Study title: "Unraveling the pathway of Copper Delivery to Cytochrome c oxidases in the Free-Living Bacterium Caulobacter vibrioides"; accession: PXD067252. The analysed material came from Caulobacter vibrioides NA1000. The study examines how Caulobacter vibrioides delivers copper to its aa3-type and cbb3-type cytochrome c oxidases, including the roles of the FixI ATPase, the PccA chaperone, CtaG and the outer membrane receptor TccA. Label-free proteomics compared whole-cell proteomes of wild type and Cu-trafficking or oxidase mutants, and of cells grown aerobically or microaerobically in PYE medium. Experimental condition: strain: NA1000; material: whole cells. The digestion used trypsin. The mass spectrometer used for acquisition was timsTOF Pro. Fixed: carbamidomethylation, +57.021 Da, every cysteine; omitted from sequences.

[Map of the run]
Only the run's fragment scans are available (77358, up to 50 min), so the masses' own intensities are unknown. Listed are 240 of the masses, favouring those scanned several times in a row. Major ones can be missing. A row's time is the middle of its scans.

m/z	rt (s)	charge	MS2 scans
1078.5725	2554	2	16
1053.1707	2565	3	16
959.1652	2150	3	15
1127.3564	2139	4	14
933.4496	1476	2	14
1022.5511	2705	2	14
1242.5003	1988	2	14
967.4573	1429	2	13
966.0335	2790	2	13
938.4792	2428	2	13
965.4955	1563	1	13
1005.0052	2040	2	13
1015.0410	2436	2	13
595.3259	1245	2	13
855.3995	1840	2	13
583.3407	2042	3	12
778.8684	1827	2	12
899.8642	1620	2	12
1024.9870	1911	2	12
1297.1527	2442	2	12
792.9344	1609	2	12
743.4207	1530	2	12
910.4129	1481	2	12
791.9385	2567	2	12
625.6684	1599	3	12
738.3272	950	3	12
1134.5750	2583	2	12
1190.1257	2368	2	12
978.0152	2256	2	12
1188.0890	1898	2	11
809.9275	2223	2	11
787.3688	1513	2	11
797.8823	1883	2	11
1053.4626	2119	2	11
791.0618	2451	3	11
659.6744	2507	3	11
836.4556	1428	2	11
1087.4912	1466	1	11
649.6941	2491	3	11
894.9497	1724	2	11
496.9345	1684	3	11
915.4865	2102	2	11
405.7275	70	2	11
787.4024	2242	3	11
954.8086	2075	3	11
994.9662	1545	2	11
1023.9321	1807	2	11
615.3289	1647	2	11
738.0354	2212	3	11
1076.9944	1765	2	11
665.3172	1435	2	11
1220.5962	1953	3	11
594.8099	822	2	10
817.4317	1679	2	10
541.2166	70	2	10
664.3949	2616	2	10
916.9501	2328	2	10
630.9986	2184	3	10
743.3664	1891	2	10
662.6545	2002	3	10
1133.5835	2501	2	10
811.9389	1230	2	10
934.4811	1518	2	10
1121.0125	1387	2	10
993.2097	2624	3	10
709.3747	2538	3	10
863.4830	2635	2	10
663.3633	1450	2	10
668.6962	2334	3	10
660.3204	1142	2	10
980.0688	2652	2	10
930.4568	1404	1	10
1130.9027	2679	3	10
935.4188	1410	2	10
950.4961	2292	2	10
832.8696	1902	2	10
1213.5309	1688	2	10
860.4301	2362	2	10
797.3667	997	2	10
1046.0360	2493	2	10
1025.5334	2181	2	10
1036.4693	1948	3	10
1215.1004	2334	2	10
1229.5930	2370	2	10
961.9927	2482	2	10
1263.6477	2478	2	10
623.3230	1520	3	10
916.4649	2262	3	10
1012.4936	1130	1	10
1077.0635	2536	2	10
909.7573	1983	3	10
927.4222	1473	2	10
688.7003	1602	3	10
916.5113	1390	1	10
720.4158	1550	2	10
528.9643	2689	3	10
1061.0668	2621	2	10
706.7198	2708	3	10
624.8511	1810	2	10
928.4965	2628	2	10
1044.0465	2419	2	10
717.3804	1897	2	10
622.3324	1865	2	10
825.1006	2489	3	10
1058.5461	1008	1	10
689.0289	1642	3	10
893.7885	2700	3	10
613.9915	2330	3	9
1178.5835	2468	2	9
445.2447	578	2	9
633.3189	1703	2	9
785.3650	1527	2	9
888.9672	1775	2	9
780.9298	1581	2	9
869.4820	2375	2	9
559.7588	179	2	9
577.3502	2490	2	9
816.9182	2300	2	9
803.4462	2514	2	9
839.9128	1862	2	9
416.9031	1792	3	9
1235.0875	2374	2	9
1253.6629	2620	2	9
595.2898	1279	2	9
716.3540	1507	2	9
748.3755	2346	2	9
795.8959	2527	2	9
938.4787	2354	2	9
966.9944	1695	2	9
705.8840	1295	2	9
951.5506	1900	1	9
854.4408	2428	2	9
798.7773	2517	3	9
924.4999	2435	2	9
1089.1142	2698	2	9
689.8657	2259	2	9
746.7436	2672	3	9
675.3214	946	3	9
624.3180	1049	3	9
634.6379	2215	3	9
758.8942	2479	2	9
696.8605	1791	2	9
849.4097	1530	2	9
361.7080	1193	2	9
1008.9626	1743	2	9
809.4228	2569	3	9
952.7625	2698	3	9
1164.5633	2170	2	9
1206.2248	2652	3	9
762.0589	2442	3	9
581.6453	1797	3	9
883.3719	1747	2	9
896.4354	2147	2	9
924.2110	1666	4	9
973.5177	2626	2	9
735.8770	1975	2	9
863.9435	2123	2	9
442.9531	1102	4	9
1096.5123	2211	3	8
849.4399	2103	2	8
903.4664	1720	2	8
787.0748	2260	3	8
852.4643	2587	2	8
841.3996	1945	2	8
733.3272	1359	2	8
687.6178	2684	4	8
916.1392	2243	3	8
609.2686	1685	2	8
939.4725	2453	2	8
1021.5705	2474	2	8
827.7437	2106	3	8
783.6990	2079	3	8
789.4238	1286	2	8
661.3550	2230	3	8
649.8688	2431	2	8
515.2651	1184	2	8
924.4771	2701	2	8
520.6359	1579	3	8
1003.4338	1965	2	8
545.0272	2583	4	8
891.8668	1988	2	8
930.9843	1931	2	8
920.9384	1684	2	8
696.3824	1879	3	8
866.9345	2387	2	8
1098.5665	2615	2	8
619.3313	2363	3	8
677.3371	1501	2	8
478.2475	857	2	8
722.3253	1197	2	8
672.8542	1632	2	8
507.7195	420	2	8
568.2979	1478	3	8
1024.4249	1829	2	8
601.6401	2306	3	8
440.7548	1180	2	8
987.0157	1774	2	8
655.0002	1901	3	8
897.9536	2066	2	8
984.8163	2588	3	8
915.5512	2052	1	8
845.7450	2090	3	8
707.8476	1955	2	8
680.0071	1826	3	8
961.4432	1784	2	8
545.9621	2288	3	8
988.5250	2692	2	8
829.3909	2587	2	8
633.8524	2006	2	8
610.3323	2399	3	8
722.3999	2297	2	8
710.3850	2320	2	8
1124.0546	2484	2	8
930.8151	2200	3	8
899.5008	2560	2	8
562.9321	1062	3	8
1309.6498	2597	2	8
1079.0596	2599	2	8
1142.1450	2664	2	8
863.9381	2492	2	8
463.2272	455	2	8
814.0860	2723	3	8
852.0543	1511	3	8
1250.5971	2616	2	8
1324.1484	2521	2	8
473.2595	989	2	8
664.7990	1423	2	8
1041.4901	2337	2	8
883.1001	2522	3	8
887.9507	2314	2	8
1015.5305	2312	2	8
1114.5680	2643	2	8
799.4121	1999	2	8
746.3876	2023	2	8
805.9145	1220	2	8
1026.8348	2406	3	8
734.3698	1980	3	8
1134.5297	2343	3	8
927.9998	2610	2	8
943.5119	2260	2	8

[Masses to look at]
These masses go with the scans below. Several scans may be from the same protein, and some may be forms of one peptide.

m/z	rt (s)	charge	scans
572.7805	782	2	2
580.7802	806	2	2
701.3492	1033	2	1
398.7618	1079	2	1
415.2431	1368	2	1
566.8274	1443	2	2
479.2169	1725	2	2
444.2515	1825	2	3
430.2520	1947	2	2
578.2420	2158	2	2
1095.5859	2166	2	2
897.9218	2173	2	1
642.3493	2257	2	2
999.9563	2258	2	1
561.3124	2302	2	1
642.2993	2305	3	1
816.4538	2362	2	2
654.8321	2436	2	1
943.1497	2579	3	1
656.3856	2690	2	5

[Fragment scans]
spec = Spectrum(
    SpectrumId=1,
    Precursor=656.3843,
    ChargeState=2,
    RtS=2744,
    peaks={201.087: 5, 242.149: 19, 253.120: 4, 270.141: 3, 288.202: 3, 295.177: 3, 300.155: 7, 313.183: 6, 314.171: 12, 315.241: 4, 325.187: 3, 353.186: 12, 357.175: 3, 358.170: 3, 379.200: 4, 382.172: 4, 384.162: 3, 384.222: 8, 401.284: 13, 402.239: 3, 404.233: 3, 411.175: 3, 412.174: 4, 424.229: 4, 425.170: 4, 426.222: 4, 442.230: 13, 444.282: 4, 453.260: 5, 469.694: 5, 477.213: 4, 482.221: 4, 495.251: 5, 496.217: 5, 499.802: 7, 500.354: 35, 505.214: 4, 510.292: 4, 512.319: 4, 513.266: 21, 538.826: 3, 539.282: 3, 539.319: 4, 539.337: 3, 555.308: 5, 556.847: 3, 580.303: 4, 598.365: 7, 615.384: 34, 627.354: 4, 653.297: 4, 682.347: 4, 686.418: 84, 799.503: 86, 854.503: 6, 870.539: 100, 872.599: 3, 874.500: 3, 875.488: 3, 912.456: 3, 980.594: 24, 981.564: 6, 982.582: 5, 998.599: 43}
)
Putative IDs:
#1 AELQAIADVLLR, very high
Identified fragments: y2 (288.202) | y3 (401.284) | y4 (500.354) | y5 (615.384) | y6 (686.418) | y7 (799.503) | y8 (870.539) | y9 (998.599) | y9++ (499.802) | b2 (201.087) | b3 (314.171) | b4 (442.230) | b5 (513.266) | y9-H2O (980.594) | y9-NH3 (981.564) | b5-H2O (495.251) | internal LQ (242.149) | internal IAD (300.155) | internal QAIA (384.222)

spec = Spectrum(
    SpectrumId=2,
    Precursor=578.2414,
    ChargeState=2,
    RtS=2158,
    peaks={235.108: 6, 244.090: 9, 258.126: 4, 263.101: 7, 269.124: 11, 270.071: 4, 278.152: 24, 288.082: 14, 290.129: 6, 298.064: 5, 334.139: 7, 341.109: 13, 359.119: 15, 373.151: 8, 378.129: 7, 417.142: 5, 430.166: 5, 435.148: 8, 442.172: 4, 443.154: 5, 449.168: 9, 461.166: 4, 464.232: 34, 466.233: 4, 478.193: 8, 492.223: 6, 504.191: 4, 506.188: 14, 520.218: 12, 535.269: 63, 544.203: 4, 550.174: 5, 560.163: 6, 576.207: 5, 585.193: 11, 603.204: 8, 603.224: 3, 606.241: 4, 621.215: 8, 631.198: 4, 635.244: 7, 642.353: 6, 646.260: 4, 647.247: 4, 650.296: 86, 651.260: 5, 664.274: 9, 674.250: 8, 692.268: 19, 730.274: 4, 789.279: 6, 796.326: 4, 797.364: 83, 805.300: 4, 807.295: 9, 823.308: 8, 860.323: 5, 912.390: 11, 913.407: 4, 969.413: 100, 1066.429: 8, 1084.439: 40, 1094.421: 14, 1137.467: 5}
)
Putative IDs:
#1 ADGDFDAWMK, very high
Identified fragments: y2 (278.152) | y3 (464.232) | y4 (535.269) | y5 (650.296) | y6 (797.364) | y7 (912.390) | y8 (969.413) | y9 (1084.439) | b3 (244.090) | b4 (359.119) | b5 (506.188) | b6 (621.215) | y9-H2O (1066.429) | b4-H2O (341.109) | b6-H2O (603.204) | b8-H2O (860.323) | a5 (478.193) | internal DF-CO (235.108) | internal DF (263.101) | internal DGD (288.082) | internal FDA (334.139) | internal DAW (373.151) | internal DFD (378.129) | internal DGDF (435.148) | internal DFDA (449.168) | internal DAWM (504.191) | internal FDAW (520.218)

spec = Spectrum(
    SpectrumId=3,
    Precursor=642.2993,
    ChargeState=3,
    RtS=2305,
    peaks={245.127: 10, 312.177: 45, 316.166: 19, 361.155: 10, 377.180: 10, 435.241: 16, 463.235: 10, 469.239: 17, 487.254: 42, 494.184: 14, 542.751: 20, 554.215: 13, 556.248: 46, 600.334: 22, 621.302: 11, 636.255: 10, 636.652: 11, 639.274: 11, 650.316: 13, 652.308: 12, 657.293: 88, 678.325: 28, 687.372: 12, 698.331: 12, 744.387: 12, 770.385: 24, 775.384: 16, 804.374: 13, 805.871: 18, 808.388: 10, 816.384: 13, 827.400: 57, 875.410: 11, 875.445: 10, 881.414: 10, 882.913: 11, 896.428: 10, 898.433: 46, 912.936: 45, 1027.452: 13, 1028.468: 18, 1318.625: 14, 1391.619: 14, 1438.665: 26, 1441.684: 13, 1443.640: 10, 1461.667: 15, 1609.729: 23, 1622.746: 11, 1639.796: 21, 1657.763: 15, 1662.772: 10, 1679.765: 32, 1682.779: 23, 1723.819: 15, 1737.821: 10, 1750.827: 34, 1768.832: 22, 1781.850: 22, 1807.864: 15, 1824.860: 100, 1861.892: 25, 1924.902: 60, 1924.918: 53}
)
Putative IDs:
#1 PFAFASGYGEAGLTEDHR, very high
Identified fragments: y2 (312.177) | y4 (556.248) | y5 (657.293) | y6 (770.385) | y7 (827.400) | y8 (898.433) | y10++ (542.751) | y13 (1391.619) | y15 (1609.729) | b2 (245.127) | b3 (316.166) | b4 (463.235) | b6 (621.302) | b7 (678.325) | b10 (1027.452) | y6-NH3++ (377.180) | y8-NH3 (881.414) | a4 (435.241)

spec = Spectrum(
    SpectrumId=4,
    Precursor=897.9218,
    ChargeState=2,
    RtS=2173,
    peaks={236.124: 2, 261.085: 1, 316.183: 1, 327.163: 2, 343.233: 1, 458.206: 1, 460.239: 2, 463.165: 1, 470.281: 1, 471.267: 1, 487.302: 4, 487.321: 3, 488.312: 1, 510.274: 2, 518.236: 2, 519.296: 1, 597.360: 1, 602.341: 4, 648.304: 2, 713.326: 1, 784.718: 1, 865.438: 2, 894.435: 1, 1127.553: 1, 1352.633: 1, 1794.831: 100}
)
Putative IDs:
#1 ALMEAMLSCADDGVRR, low
Identified fragments: y4 (487.302) | y5 (602.341) | y9++ (518.236) | y4-NH3 (470.281) | p (1794.831)

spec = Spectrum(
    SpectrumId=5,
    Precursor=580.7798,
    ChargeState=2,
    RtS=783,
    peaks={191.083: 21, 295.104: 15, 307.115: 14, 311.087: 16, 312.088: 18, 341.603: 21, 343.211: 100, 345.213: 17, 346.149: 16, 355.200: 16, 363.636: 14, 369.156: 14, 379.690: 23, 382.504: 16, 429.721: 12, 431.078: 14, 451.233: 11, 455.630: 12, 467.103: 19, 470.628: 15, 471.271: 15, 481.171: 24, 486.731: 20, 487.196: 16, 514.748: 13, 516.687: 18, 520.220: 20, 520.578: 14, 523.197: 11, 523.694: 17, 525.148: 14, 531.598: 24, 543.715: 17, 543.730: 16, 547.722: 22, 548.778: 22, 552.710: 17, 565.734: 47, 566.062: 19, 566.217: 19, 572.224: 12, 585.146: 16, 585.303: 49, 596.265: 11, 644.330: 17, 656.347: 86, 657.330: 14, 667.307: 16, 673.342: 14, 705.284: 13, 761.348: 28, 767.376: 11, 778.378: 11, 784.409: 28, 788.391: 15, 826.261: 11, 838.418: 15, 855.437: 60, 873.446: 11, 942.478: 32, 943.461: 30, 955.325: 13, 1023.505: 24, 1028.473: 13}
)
Putative IDs:
#1 M[+15.9949]ASAQANQPAR, very high
Identified fragments: y3 (343.211) | y4 (471.271) | y5 (585.303) | y6 (656.347) | y7 (784.409) | y8 (855.437) | y9 (942.478) | y7-NH3 (767.376) | y8-NH3 (838.418) | b5-H2O (487.196) | a2 (191.083) | p-CH4SO++ (548.778)

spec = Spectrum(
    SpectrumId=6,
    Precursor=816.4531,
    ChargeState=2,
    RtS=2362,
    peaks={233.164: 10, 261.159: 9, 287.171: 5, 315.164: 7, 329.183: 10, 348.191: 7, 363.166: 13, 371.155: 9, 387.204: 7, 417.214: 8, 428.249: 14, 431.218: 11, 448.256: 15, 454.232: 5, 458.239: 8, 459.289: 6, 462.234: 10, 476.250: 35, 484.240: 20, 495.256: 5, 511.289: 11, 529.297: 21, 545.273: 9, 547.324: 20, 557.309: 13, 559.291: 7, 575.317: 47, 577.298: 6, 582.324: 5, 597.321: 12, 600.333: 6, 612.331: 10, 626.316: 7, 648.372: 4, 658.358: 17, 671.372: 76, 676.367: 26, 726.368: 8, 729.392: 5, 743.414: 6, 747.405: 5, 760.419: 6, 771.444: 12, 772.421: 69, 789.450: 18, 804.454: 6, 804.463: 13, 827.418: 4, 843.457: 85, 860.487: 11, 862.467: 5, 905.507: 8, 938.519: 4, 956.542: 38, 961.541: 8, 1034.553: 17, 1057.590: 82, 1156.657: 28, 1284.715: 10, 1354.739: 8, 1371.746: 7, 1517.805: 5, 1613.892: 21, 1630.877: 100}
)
Putative IDs:
#1 LFSGAVTLATPDQLAK, very high
Identified fragments: y4 (459.289) | y6 (671.372) | y7 (772.421) | y8 (843.457) | y9 (956.542) | y10 (1057.590) | y10++ (529.297) | y11 (1156.657) | y13 (1284.715) | y14 (1371.746) | b2 (261.159) | b3 (348.191) | b5 (476.250) | b6 (575.317) | b7 (676.367) | b8 (789.450) | b9 (860.487) | b10 (961.541) | b4-H2O (387.204) | b5-H2O (458.239) | b6-H2O (557.309) | b7-H2O (658.358) | b8-H2O (771.444) | a2 (233.164) | a5 (448.256) | a6 (547.324) | a7 (648.372) | internal SGAV (315.164) | internal GAVT (329.183) | internal FSGA (363.166) | internal PDQL (454.232)

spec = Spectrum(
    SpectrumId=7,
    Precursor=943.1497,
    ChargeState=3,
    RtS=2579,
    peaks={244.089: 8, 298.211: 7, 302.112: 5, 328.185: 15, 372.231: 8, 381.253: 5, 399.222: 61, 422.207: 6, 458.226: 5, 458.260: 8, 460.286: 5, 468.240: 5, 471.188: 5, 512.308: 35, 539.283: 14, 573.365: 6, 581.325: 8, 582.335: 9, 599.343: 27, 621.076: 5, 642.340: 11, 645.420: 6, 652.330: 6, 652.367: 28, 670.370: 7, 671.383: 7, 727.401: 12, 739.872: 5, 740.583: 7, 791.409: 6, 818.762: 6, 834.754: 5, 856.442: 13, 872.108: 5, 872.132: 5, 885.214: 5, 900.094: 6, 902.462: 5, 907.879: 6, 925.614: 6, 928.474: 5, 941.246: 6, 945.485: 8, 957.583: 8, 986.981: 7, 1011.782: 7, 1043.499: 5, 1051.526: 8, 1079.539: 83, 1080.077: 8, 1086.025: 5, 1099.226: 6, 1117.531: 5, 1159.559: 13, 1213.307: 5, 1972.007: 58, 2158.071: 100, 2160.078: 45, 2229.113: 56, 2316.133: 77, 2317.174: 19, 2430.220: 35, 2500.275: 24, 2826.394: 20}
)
Putative IDs:
#1 DVIALSAGEPDFDTPDNIKNAAIEAIK, high
Identified fragments: y5 (573.365) | y9 (957.583) | y18 (1972.007) | y20 (2158.071) | y20++ (1079.539) | y21 (2229.113) | y22 (2316.133) | y24 (2500.275) | b3 (328.185) | b4 (399.222) | b5 (512.308) | b6 (599.343) | b7 (670.370) | b8 (727.401) | b9 (856.442) | b6-H2O (581.325) | b7-H2O (652.367) | internal IAL (298.211)

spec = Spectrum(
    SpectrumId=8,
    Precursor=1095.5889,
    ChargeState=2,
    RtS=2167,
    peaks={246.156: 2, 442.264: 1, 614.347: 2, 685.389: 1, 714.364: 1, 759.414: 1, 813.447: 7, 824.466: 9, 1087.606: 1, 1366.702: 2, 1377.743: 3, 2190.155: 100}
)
Putative IDs:
#1 ISAAVTAAQPAGPPLSASSLQPR, low
Identified fragments: y14 (1377.743) | b5 (442.264) | b7 (614.347) | b8 (685.389) | b9 (813.447)

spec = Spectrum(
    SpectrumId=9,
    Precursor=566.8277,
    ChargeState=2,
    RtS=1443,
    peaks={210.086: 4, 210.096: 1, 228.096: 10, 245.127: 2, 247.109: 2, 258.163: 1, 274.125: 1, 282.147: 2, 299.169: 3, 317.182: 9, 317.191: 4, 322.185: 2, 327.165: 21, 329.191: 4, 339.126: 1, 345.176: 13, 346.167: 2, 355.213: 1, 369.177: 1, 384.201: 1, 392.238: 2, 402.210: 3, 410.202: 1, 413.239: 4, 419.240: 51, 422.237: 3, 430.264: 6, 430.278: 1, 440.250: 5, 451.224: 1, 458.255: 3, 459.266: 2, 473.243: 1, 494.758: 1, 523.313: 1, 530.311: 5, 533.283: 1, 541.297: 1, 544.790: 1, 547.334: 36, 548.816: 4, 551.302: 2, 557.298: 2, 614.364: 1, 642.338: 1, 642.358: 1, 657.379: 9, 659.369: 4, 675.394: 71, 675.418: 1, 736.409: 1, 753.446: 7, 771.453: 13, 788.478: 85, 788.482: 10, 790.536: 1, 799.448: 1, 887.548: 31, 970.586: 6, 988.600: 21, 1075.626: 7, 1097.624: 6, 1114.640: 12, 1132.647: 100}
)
Putative IDs:
#1 GSTVLQKPFR, very high
Identified fragments: y2 (322.185) | y3 (419.240) | y4 (547.334) | y5 (675.394) | y6 (788.478) | y7 (887.548) | y8 (988.600) | y9 (1075.626) | b4 (345.176) | b5 (458.255) | y3-NH3 (402.210) | y4-NH3 (530.311) | y6-NH3 (771.453) | y8-H2O (970.586) | b3-H2O (228.096) | b4-H2O (327.165) | b5-H2O (440.250) | a4 (317.182) | a5 (430.264) | p (1132.647) | internal PF (245.127)

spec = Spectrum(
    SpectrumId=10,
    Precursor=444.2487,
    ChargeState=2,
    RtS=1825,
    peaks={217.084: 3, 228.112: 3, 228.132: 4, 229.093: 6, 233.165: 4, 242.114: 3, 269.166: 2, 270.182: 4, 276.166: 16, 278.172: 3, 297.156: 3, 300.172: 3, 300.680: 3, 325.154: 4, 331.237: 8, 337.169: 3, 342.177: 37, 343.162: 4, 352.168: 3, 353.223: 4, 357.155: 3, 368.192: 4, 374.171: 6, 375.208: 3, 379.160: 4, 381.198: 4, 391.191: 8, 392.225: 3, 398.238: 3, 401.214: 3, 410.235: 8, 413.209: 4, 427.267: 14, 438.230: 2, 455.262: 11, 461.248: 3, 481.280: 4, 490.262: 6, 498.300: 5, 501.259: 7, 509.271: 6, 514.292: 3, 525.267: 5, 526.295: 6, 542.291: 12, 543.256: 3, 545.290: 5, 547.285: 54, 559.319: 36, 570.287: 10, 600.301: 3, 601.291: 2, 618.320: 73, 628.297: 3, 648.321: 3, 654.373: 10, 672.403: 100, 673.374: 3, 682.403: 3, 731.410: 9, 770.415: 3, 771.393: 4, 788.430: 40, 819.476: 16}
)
Putative IDs:
#1 VGLAGVDTR, very high
Identified fragments: y2 (276.166) | y3 (391.191) | y4 (490.262) | y5 (547.285) | y6 (618.320) | y7 (731.410) | y8 (788.430) | b3 (270.182) | b5 (398.238) | y3-NH3 (374.171) | y6-H2O (600.301) | y6-NH3 (601.291) | y8-H2O (770.415) | y8-NH3 (771.393) | internal AGVD (343.162)

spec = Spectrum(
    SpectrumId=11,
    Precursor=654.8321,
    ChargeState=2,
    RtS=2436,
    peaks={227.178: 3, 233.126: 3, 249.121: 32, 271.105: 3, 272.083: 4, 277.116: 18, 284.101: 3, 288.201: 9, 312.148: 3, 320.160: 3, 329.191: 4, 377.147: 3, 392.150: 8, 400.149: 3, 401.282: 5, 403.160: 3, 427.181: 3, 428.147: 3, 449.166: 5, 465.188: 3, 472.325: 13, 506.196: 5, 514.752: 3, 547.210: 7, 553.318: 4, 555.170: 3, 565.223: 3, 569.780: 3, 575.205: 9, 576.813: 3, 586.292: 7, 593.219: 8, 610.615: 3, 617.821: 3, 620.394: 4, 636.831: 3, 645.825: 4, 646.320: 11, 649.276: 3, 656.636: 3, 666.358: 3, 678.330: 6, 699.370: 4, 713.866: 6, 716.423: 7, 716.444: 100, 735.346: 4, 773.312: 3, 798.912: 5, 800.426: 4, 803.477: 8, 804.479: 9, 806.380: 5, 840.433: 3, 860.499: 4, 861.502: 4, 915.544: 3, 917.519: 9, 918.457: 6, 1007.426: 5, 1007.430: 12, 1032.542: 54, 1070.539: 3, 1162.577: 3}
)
Putative IDs:
#1 FEDGGSPFALIR, very high
Identified fragments: y2 (288.201) | y3 (401.282) | y4 (472.325) | y6 (716.444) | y7 (803.477) | y8 (860.499) | y9 (917.519) | y10 (1032.542) | b2 (277.116) | b3 (392.150) | b4 (449.166) | b5 (506.196) | b6 (593.219) | b6-H2O (575.205) | a2 (249.121) | a6 (565.223) | p-H2O++ (645.825) | p-NH3++ (646.320) | y8 isotope (861.502)

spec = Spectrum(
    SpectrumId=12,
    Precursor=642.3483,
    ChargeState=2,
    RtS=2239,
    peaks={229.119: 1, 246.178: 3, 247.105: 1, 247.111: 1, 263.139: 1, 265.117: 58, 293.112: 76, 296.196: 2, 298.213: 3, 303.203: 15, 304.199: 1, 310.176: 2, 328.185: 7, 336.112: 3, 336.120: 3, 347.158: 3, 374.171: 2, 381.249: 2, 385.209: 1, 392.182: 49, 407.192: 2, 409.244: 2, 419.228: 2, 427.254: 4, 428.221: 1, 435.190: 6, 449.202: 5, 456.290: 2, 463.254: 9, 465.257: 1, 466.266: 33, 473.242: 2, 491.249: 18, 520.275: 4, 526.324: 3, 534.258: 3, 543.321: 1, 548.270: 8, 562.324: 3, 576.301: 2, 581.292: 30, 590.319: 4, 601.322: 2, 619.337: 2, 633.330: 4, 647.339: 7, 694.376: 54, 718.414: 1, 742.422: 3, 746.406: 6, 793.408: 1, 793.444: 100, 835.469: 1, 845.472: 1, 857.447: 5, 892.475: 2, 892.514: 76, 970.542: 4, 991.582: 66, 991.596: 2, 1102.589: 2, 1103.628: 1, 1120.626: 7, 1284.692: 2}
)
Putative IDs:
#1 YEVVVIDYGVK, very high
Identified fragments: y2 (246.178) | y3 (303.203) | y4 (466.266) | y5 (581.292) | y6 (694.376) | y7 (793.444) | y8 (892.514) | y9 (991.582) | y10 (1120.626) | b2 (293.112) | b3 (392.182) | b4 (491.249) | b5 (590.319) | b3-H2O (374.171) | b4-H2O (473.242) | a2 (265.117) | a4 (463.254) | a5 (562.324) | internal EV (229.119) | internal VVV (298.213) | internal EVV-H2O (310.176) | internal EVV (328.185) | internal DYG (336.120) | internal EVVV (427.254) | internal DYGV (435.190) | internal IDYG (449.202)

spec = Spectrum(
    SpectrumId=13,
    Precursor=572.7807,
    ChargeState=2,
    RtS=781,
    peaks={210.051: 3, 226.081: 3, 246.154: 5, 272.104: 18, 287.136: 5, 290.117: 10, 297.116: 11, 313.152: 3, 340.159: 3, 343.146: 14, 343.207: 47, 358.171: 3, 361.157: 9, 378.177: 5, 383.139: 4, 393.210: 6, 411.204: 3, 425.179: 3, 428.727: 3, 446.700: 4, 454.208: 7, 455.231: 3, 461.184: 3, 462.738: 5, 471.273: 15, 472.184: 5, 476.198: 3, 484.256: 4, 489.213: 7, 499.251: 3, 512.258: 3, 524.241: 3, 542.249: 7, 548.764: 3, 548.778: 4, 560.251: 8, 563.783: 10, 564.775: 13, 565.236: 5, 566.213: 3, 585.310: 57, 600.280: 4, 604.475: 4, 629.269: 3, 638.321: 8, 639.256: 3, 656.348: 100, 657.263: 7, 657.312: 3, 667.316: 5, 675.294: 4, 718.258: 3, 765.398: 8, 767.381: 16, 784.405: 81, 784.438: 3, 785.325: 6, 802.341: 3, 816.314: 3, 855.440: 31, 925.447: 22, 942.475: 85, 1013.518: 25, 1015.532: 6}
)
Relative to scan 5, the neutral mass is about 16.00 Da lighter. The peaks in common include that scan's y3, y4, y5, y6, y7, y8 and y9.
Putative IDs:
#1 MASAQANQPAR, very high
Identified fragments: y2 (246.154) | y3 (343.207) | y4 (471.273) | y5 (585.310) | y6 (656.348) | y7 (784.405) | y8 (855.440) | y9 (942.475) | y10 (1013.518) | b3 (290.117) | b4 (361.157) | b5 (489.213) | b6 (560.251) | b8 (802.341) | y7-NH3 (767.381) | y9-NH3 (925.447) | y9-H2O++ (462.738) | b3-H2O (272.104) | b4-H2O (343.146) | b5-NH3 (472.184) | b6-H2O (542.249) | b7-NH3 (657.263) | b8-NH3 (785.325) | p-H2O++ (563.783) | internal SAQ (287.136) | internal NQP (340.159) | internal ASAQ (358.171)

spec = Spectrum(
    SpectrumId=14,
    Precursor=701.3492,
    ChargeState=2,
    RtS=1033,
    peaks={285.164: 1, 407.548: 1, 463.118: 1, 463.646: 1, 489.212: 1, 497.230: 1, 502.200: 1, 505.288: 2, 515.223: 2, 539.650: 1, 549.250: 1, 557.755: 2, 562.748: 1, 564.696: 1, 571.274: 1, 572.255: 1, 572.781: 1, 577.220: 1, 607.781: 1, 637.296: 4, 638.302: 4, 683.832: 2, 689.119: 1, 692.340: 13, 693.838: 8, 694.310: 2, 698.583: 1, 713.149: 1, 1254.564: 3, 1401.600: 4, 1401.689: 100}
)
Putative IDs:
#1 QRDDRPENMIK, high
Identified fragments: y4 (505.288) | b2 (285.164) | b4 (515.223) | b8-H2O++ (497.230) | b9-H2O++ (562.748) | p-H2O++ (692.340) | p (1401.689)

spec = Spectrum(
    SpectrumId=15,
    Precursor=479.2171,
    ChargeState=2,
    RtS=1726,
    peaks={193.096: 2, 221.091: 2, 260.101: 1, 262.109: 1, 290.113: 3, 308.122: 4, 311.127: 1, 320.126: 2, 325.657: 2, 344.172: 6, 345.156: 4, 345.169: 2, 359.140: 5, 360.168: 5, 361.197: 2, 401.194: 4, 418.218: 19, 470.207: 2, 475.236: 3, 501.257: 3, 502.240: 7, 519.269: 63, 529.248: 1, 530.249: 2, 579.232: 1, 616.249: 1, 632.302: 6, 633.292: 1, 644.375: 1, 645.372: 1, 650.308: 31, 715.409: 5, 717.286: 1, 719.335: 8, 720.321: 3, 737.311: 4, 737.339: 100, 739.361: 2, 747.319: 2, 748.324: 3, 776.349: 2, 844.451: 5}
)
Putative IDs:
#1 GYSMTGWR, very high
Identified fragments: y2 (361.197) | y3 (418.218) | y4 (519.269) | y5 (650.308) | y5++ (325.657) | y6 (737.339) | b2 (221.091) | b3 (308.122) | y2-NH3 (344.172) | y3-NH3 (401.194) | y4-H2O (501.257) | y4-NH3 (502.240) | y5-H2O (632.302) | y6-H2O (719.335) | y6-NH3 (720.321) | y6-H2O++ (360.168) | b3-H2O (290.113) | a2 (193.096) | p-H2O++ (470.207) | internal SMT (320.126) | internal TGW (345.156)

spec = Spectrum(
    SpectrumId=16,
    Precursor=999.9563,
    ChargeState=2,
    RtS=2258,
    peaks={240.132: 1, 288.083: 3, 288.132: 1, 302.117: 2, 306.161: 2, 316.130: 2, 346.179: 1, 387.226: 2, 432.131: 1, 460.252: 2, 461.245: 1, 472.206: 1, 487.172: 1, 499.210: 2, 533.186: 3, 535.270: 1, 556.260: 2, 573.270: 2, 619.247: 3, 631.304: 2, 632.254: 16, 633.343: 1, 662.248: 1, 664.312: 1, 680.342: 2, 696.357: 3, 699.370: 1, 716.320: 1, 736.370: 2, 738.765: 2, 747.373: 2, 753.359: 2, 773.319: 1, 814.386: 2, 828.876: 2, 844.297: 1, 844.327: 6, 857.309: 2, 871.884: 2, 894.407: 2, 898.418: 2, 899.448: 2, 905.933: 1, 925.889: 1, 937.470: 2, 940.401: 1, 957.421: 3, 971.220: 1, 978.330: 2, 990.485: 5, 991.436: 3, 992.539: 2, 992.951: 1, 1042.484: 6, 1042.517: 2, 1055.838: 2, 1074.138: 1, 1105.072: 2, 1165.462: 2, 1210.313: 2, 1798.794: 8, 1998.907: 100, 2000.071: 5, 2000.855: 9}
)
Putative IDs: no reliable match

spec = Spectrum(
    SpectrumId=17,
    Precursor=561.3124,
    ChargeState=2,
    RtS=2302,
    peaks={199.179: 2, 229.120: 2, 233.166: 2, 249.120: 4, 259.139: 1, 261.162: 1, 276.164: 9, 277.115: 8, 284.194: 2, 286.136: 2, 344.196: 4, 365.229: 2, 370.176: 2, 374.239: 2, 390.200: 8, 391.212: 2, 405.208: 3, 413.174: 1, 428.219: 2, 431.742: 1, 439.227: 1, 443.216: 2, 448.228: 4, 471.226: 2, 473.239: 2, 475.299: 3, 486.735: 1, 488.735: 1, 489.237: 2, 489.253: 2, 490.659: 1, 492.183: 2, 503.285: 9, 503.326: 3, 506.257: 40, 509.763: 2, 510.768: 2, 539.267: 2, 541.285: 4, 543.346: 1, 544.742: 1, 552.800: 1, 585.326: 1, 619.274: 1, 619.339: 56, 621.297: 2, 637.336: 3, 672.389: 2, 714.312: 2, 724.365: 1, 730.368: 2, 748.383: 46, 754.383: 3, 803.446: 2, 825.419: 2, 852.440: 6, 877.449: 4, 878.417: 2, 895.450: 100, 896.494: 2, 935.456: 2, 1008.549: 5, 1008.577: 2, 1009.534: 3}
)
Putative IDs:
#1 LIFEITETR, very high
Identified fragments: y2 (276.164) | y3 (405.208) | y4 (506.257) | y5 (619.339) | y6 (748.383) | y7 (895.450) | y7++ (448.228) | b3 (374.239) | b4 (503.285) | y2-NH3 (259.139) | y6-H2O (730.368) | y7-NH3 (878.417) | y7-H2O++ (439.227) | a2 (199.179) | p-NH3++ (552.800) | internal FE-CO (249.120) | internal FE (277.115) | internal IFE (390.200)

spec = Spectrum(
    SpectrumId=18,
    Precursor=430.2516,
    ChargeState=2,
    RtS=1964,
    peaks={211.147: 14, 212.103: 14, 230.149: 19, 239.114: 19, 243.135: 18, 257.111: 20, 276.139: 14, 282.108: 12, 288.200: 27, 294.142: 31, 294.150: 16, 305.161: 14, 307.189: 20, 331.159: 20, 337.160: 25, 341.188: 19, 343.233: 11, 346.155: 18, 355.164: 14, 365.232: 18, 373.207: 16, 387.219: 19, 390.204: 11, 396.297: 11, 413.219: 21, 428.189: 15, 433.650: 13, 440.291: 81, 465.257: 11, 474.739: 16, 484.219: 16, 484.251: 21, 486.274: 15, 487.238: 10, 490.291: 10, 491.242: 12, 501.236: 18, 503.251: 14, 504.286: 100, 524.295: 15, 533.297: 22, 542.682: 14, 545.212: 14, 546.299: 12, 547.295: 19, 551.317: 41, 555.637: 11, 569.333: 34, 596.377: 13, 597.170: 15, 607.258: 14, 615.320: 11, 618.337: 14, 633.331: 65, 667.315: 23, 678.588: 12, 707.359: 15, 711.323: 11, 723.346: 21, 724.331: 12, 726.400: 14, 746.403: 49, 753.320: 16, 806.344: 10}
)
Putative IDs: no confident match

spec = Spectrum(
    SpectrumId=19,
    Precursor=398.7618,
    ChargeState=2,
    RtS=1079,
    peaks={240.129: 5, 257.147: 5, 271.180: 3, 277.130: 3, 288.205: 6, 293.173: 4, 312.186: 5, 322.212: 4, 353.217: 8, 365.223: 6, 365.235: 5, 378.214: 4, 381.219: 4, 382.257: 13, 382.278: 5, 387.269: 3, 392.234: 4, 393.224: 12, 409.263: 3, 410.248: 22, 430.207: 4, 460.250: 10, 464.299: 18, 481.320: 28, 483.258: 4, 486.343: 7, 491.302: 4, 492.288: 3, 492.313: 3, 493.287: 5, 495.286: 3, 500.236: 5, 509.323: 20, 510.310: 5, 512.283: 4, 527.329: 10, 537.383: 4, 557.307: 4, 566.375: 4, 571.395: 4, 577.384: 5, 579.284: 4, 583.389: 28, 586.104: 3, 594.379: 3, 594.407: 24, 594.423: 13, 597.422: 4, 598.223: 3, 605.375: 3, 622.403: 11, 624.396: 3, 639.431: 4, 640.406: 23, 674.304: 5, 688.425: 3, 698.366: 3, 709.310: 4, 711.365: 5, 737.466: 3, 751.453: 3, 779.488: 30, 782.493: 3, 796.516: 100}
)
Putative IDs:
#1 RGPVVLR, very high
Identified fragments: y2 (288.205) | y3 (387.269) | y4 (486.343) | y5 (583.389) | y6 (640.406) | b4 (410.248) | b5 (509.323) | b6 (622.403) | y2-NH3 (271.180) | y5-NH3 (566.375) | b3-H2O (293.173) | b4-H2O (392.234) | b4-NH3 (393.224) | b5-H2O (491.302) | b5-NH3 (492.288) | b6-NH3 (605.375) | a4 (382.257) | a5 (481.320) | a6 (594.407) | p (796.516) | internal GPVV (353.217)

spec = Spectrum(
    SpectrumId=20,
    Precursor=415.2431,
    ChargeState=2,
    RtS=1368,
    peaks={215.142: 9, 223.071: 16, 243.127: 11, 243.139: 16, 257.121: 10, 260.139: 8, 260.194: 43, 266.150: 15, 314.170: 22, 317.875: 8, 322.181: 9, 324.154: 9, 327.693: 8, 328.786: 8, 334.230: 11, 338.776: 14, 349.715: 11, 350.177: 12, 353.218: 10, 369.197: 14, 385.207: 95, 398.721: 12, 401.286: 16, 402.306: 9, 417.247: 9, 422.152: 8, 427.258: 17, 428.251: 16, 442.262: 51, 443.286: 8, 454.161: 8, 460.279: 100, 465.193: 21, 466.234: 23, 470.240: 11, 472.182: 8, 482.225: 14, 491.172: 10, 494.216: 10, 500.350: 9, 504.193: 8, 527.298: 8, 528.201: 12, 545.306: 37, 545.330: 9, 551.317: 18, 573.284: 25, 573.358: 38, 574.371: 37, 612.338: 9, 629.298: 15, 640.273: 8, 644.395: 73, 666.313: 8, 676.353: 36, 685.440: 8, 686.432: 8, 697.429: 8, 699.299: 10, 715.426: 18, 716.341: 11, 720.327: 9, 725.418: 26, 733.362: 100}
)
Putative IDs:
#1 NAAIEAIK, very high
Identified fragments: y2 (260.194) | y4 (460.279) | y5 (573.358) | y6 (644.395) | y7 (715.426) | b3 (257.121) | y4-H2O (442.262) | y7-H2O (697.429) | y7-NH3++ (349.715) | b5-NH3 (482.225) | internal AIE (314.170) | internal AAIE (385.207)

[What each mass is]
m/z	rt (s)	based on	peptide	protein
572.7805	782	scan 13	MASAQANQPAR	Uncharacterized protein (A0A0H3C8Q2)
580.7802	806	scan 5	M[+15.9949]ASAQANQPAR	Uncharacterized protein (A0A0H3C8Q2)
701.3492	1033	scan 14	QRDDRPENMIK	PAS-containing EAL phosphodiesterase (A0A0H3C782)
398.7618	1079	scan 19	RGPVVLR	PAS-containing EAL phosphodiesterase (A0A0H3C782)
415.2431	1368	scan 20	NAAIEAIK	Aminotransferase (A0A0H3C8I0)
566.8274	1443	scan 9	GSTVLQKPFR	mrrA
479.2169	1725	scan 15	GYSMTGWR	Aminotransferase (A0A0H3C8I0)
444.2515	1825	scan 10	VGLAGVDTR	carA
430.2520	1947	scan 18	unknown	-
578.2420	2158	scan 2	ADGDFDAWMK	carA
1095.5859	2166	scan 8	ISAAVTAAQPAGPPLSASSLQPR (uncertain)	PAS-containing EAL phosphodiesterase (A0A0H3C782), if the peptide is right
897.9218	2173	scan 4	ALMEAMLSCADDGVRR (uncertain)	PAS-containing EAL phosphodiesterase (A0A0H3C782), if the peptide is right
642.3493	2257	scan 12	YEVVVIDYGVK	carA
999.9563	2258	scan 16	unknown	-
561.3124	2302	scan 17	LIFEITETR	PAS-containing EAL phosphodiesterase (A0A0H3C782)
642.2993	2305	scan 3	PFAFASGYGEAGLTEDHR	mrrA
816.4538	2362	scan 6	LFSGAVTLATPDQLAK	Di-/tripeptide transporter (A0A0H3CBT4)
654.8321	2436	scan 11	FEDGGSPFALIR	PAS-containing EAL phosphodiesterase (A0A0H3C782)
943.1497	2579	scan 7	DVIALSAGEPDFDTPDNIKNAAIEAIK	Aminotransferase (A0A0H3C8I0)
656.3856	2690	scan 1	AELQAIADVLLR	Aminotransferase (A0A0H3C8I0)

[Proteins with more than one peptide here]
- Scans 1, 7, 15 and 20: 4 peptides of Aminotransferase (CCNA_01603, A0A0H3C8I0). These scans cover residues 32-58, 184-195 and 240-247 of its 400 residues.
- Scans 2, 10 and 12: 3 peptides of Carbamoyl phosphate synthase small chain (carA, Q9A4J7). These scans cover residues 104-113, 118-126 and 201-211 of its 388 residues.
- Scans 3 and 9: 2 peptides of Single domain receiver protein MrrA (mrrA, A0A0H3CCE3). These scans cover residues 79-106 of its 122 residues.
- Scans 11, 14, 17 and 19: 4 peptides of PAS-containing EAL phosphodiesterase (CCNA_01140, A0A0H3C782). These scans cover residues 75-81, 203-213, 314-325 and 390-398 of its 535 residues. Scans 4 and 8 may belong here too.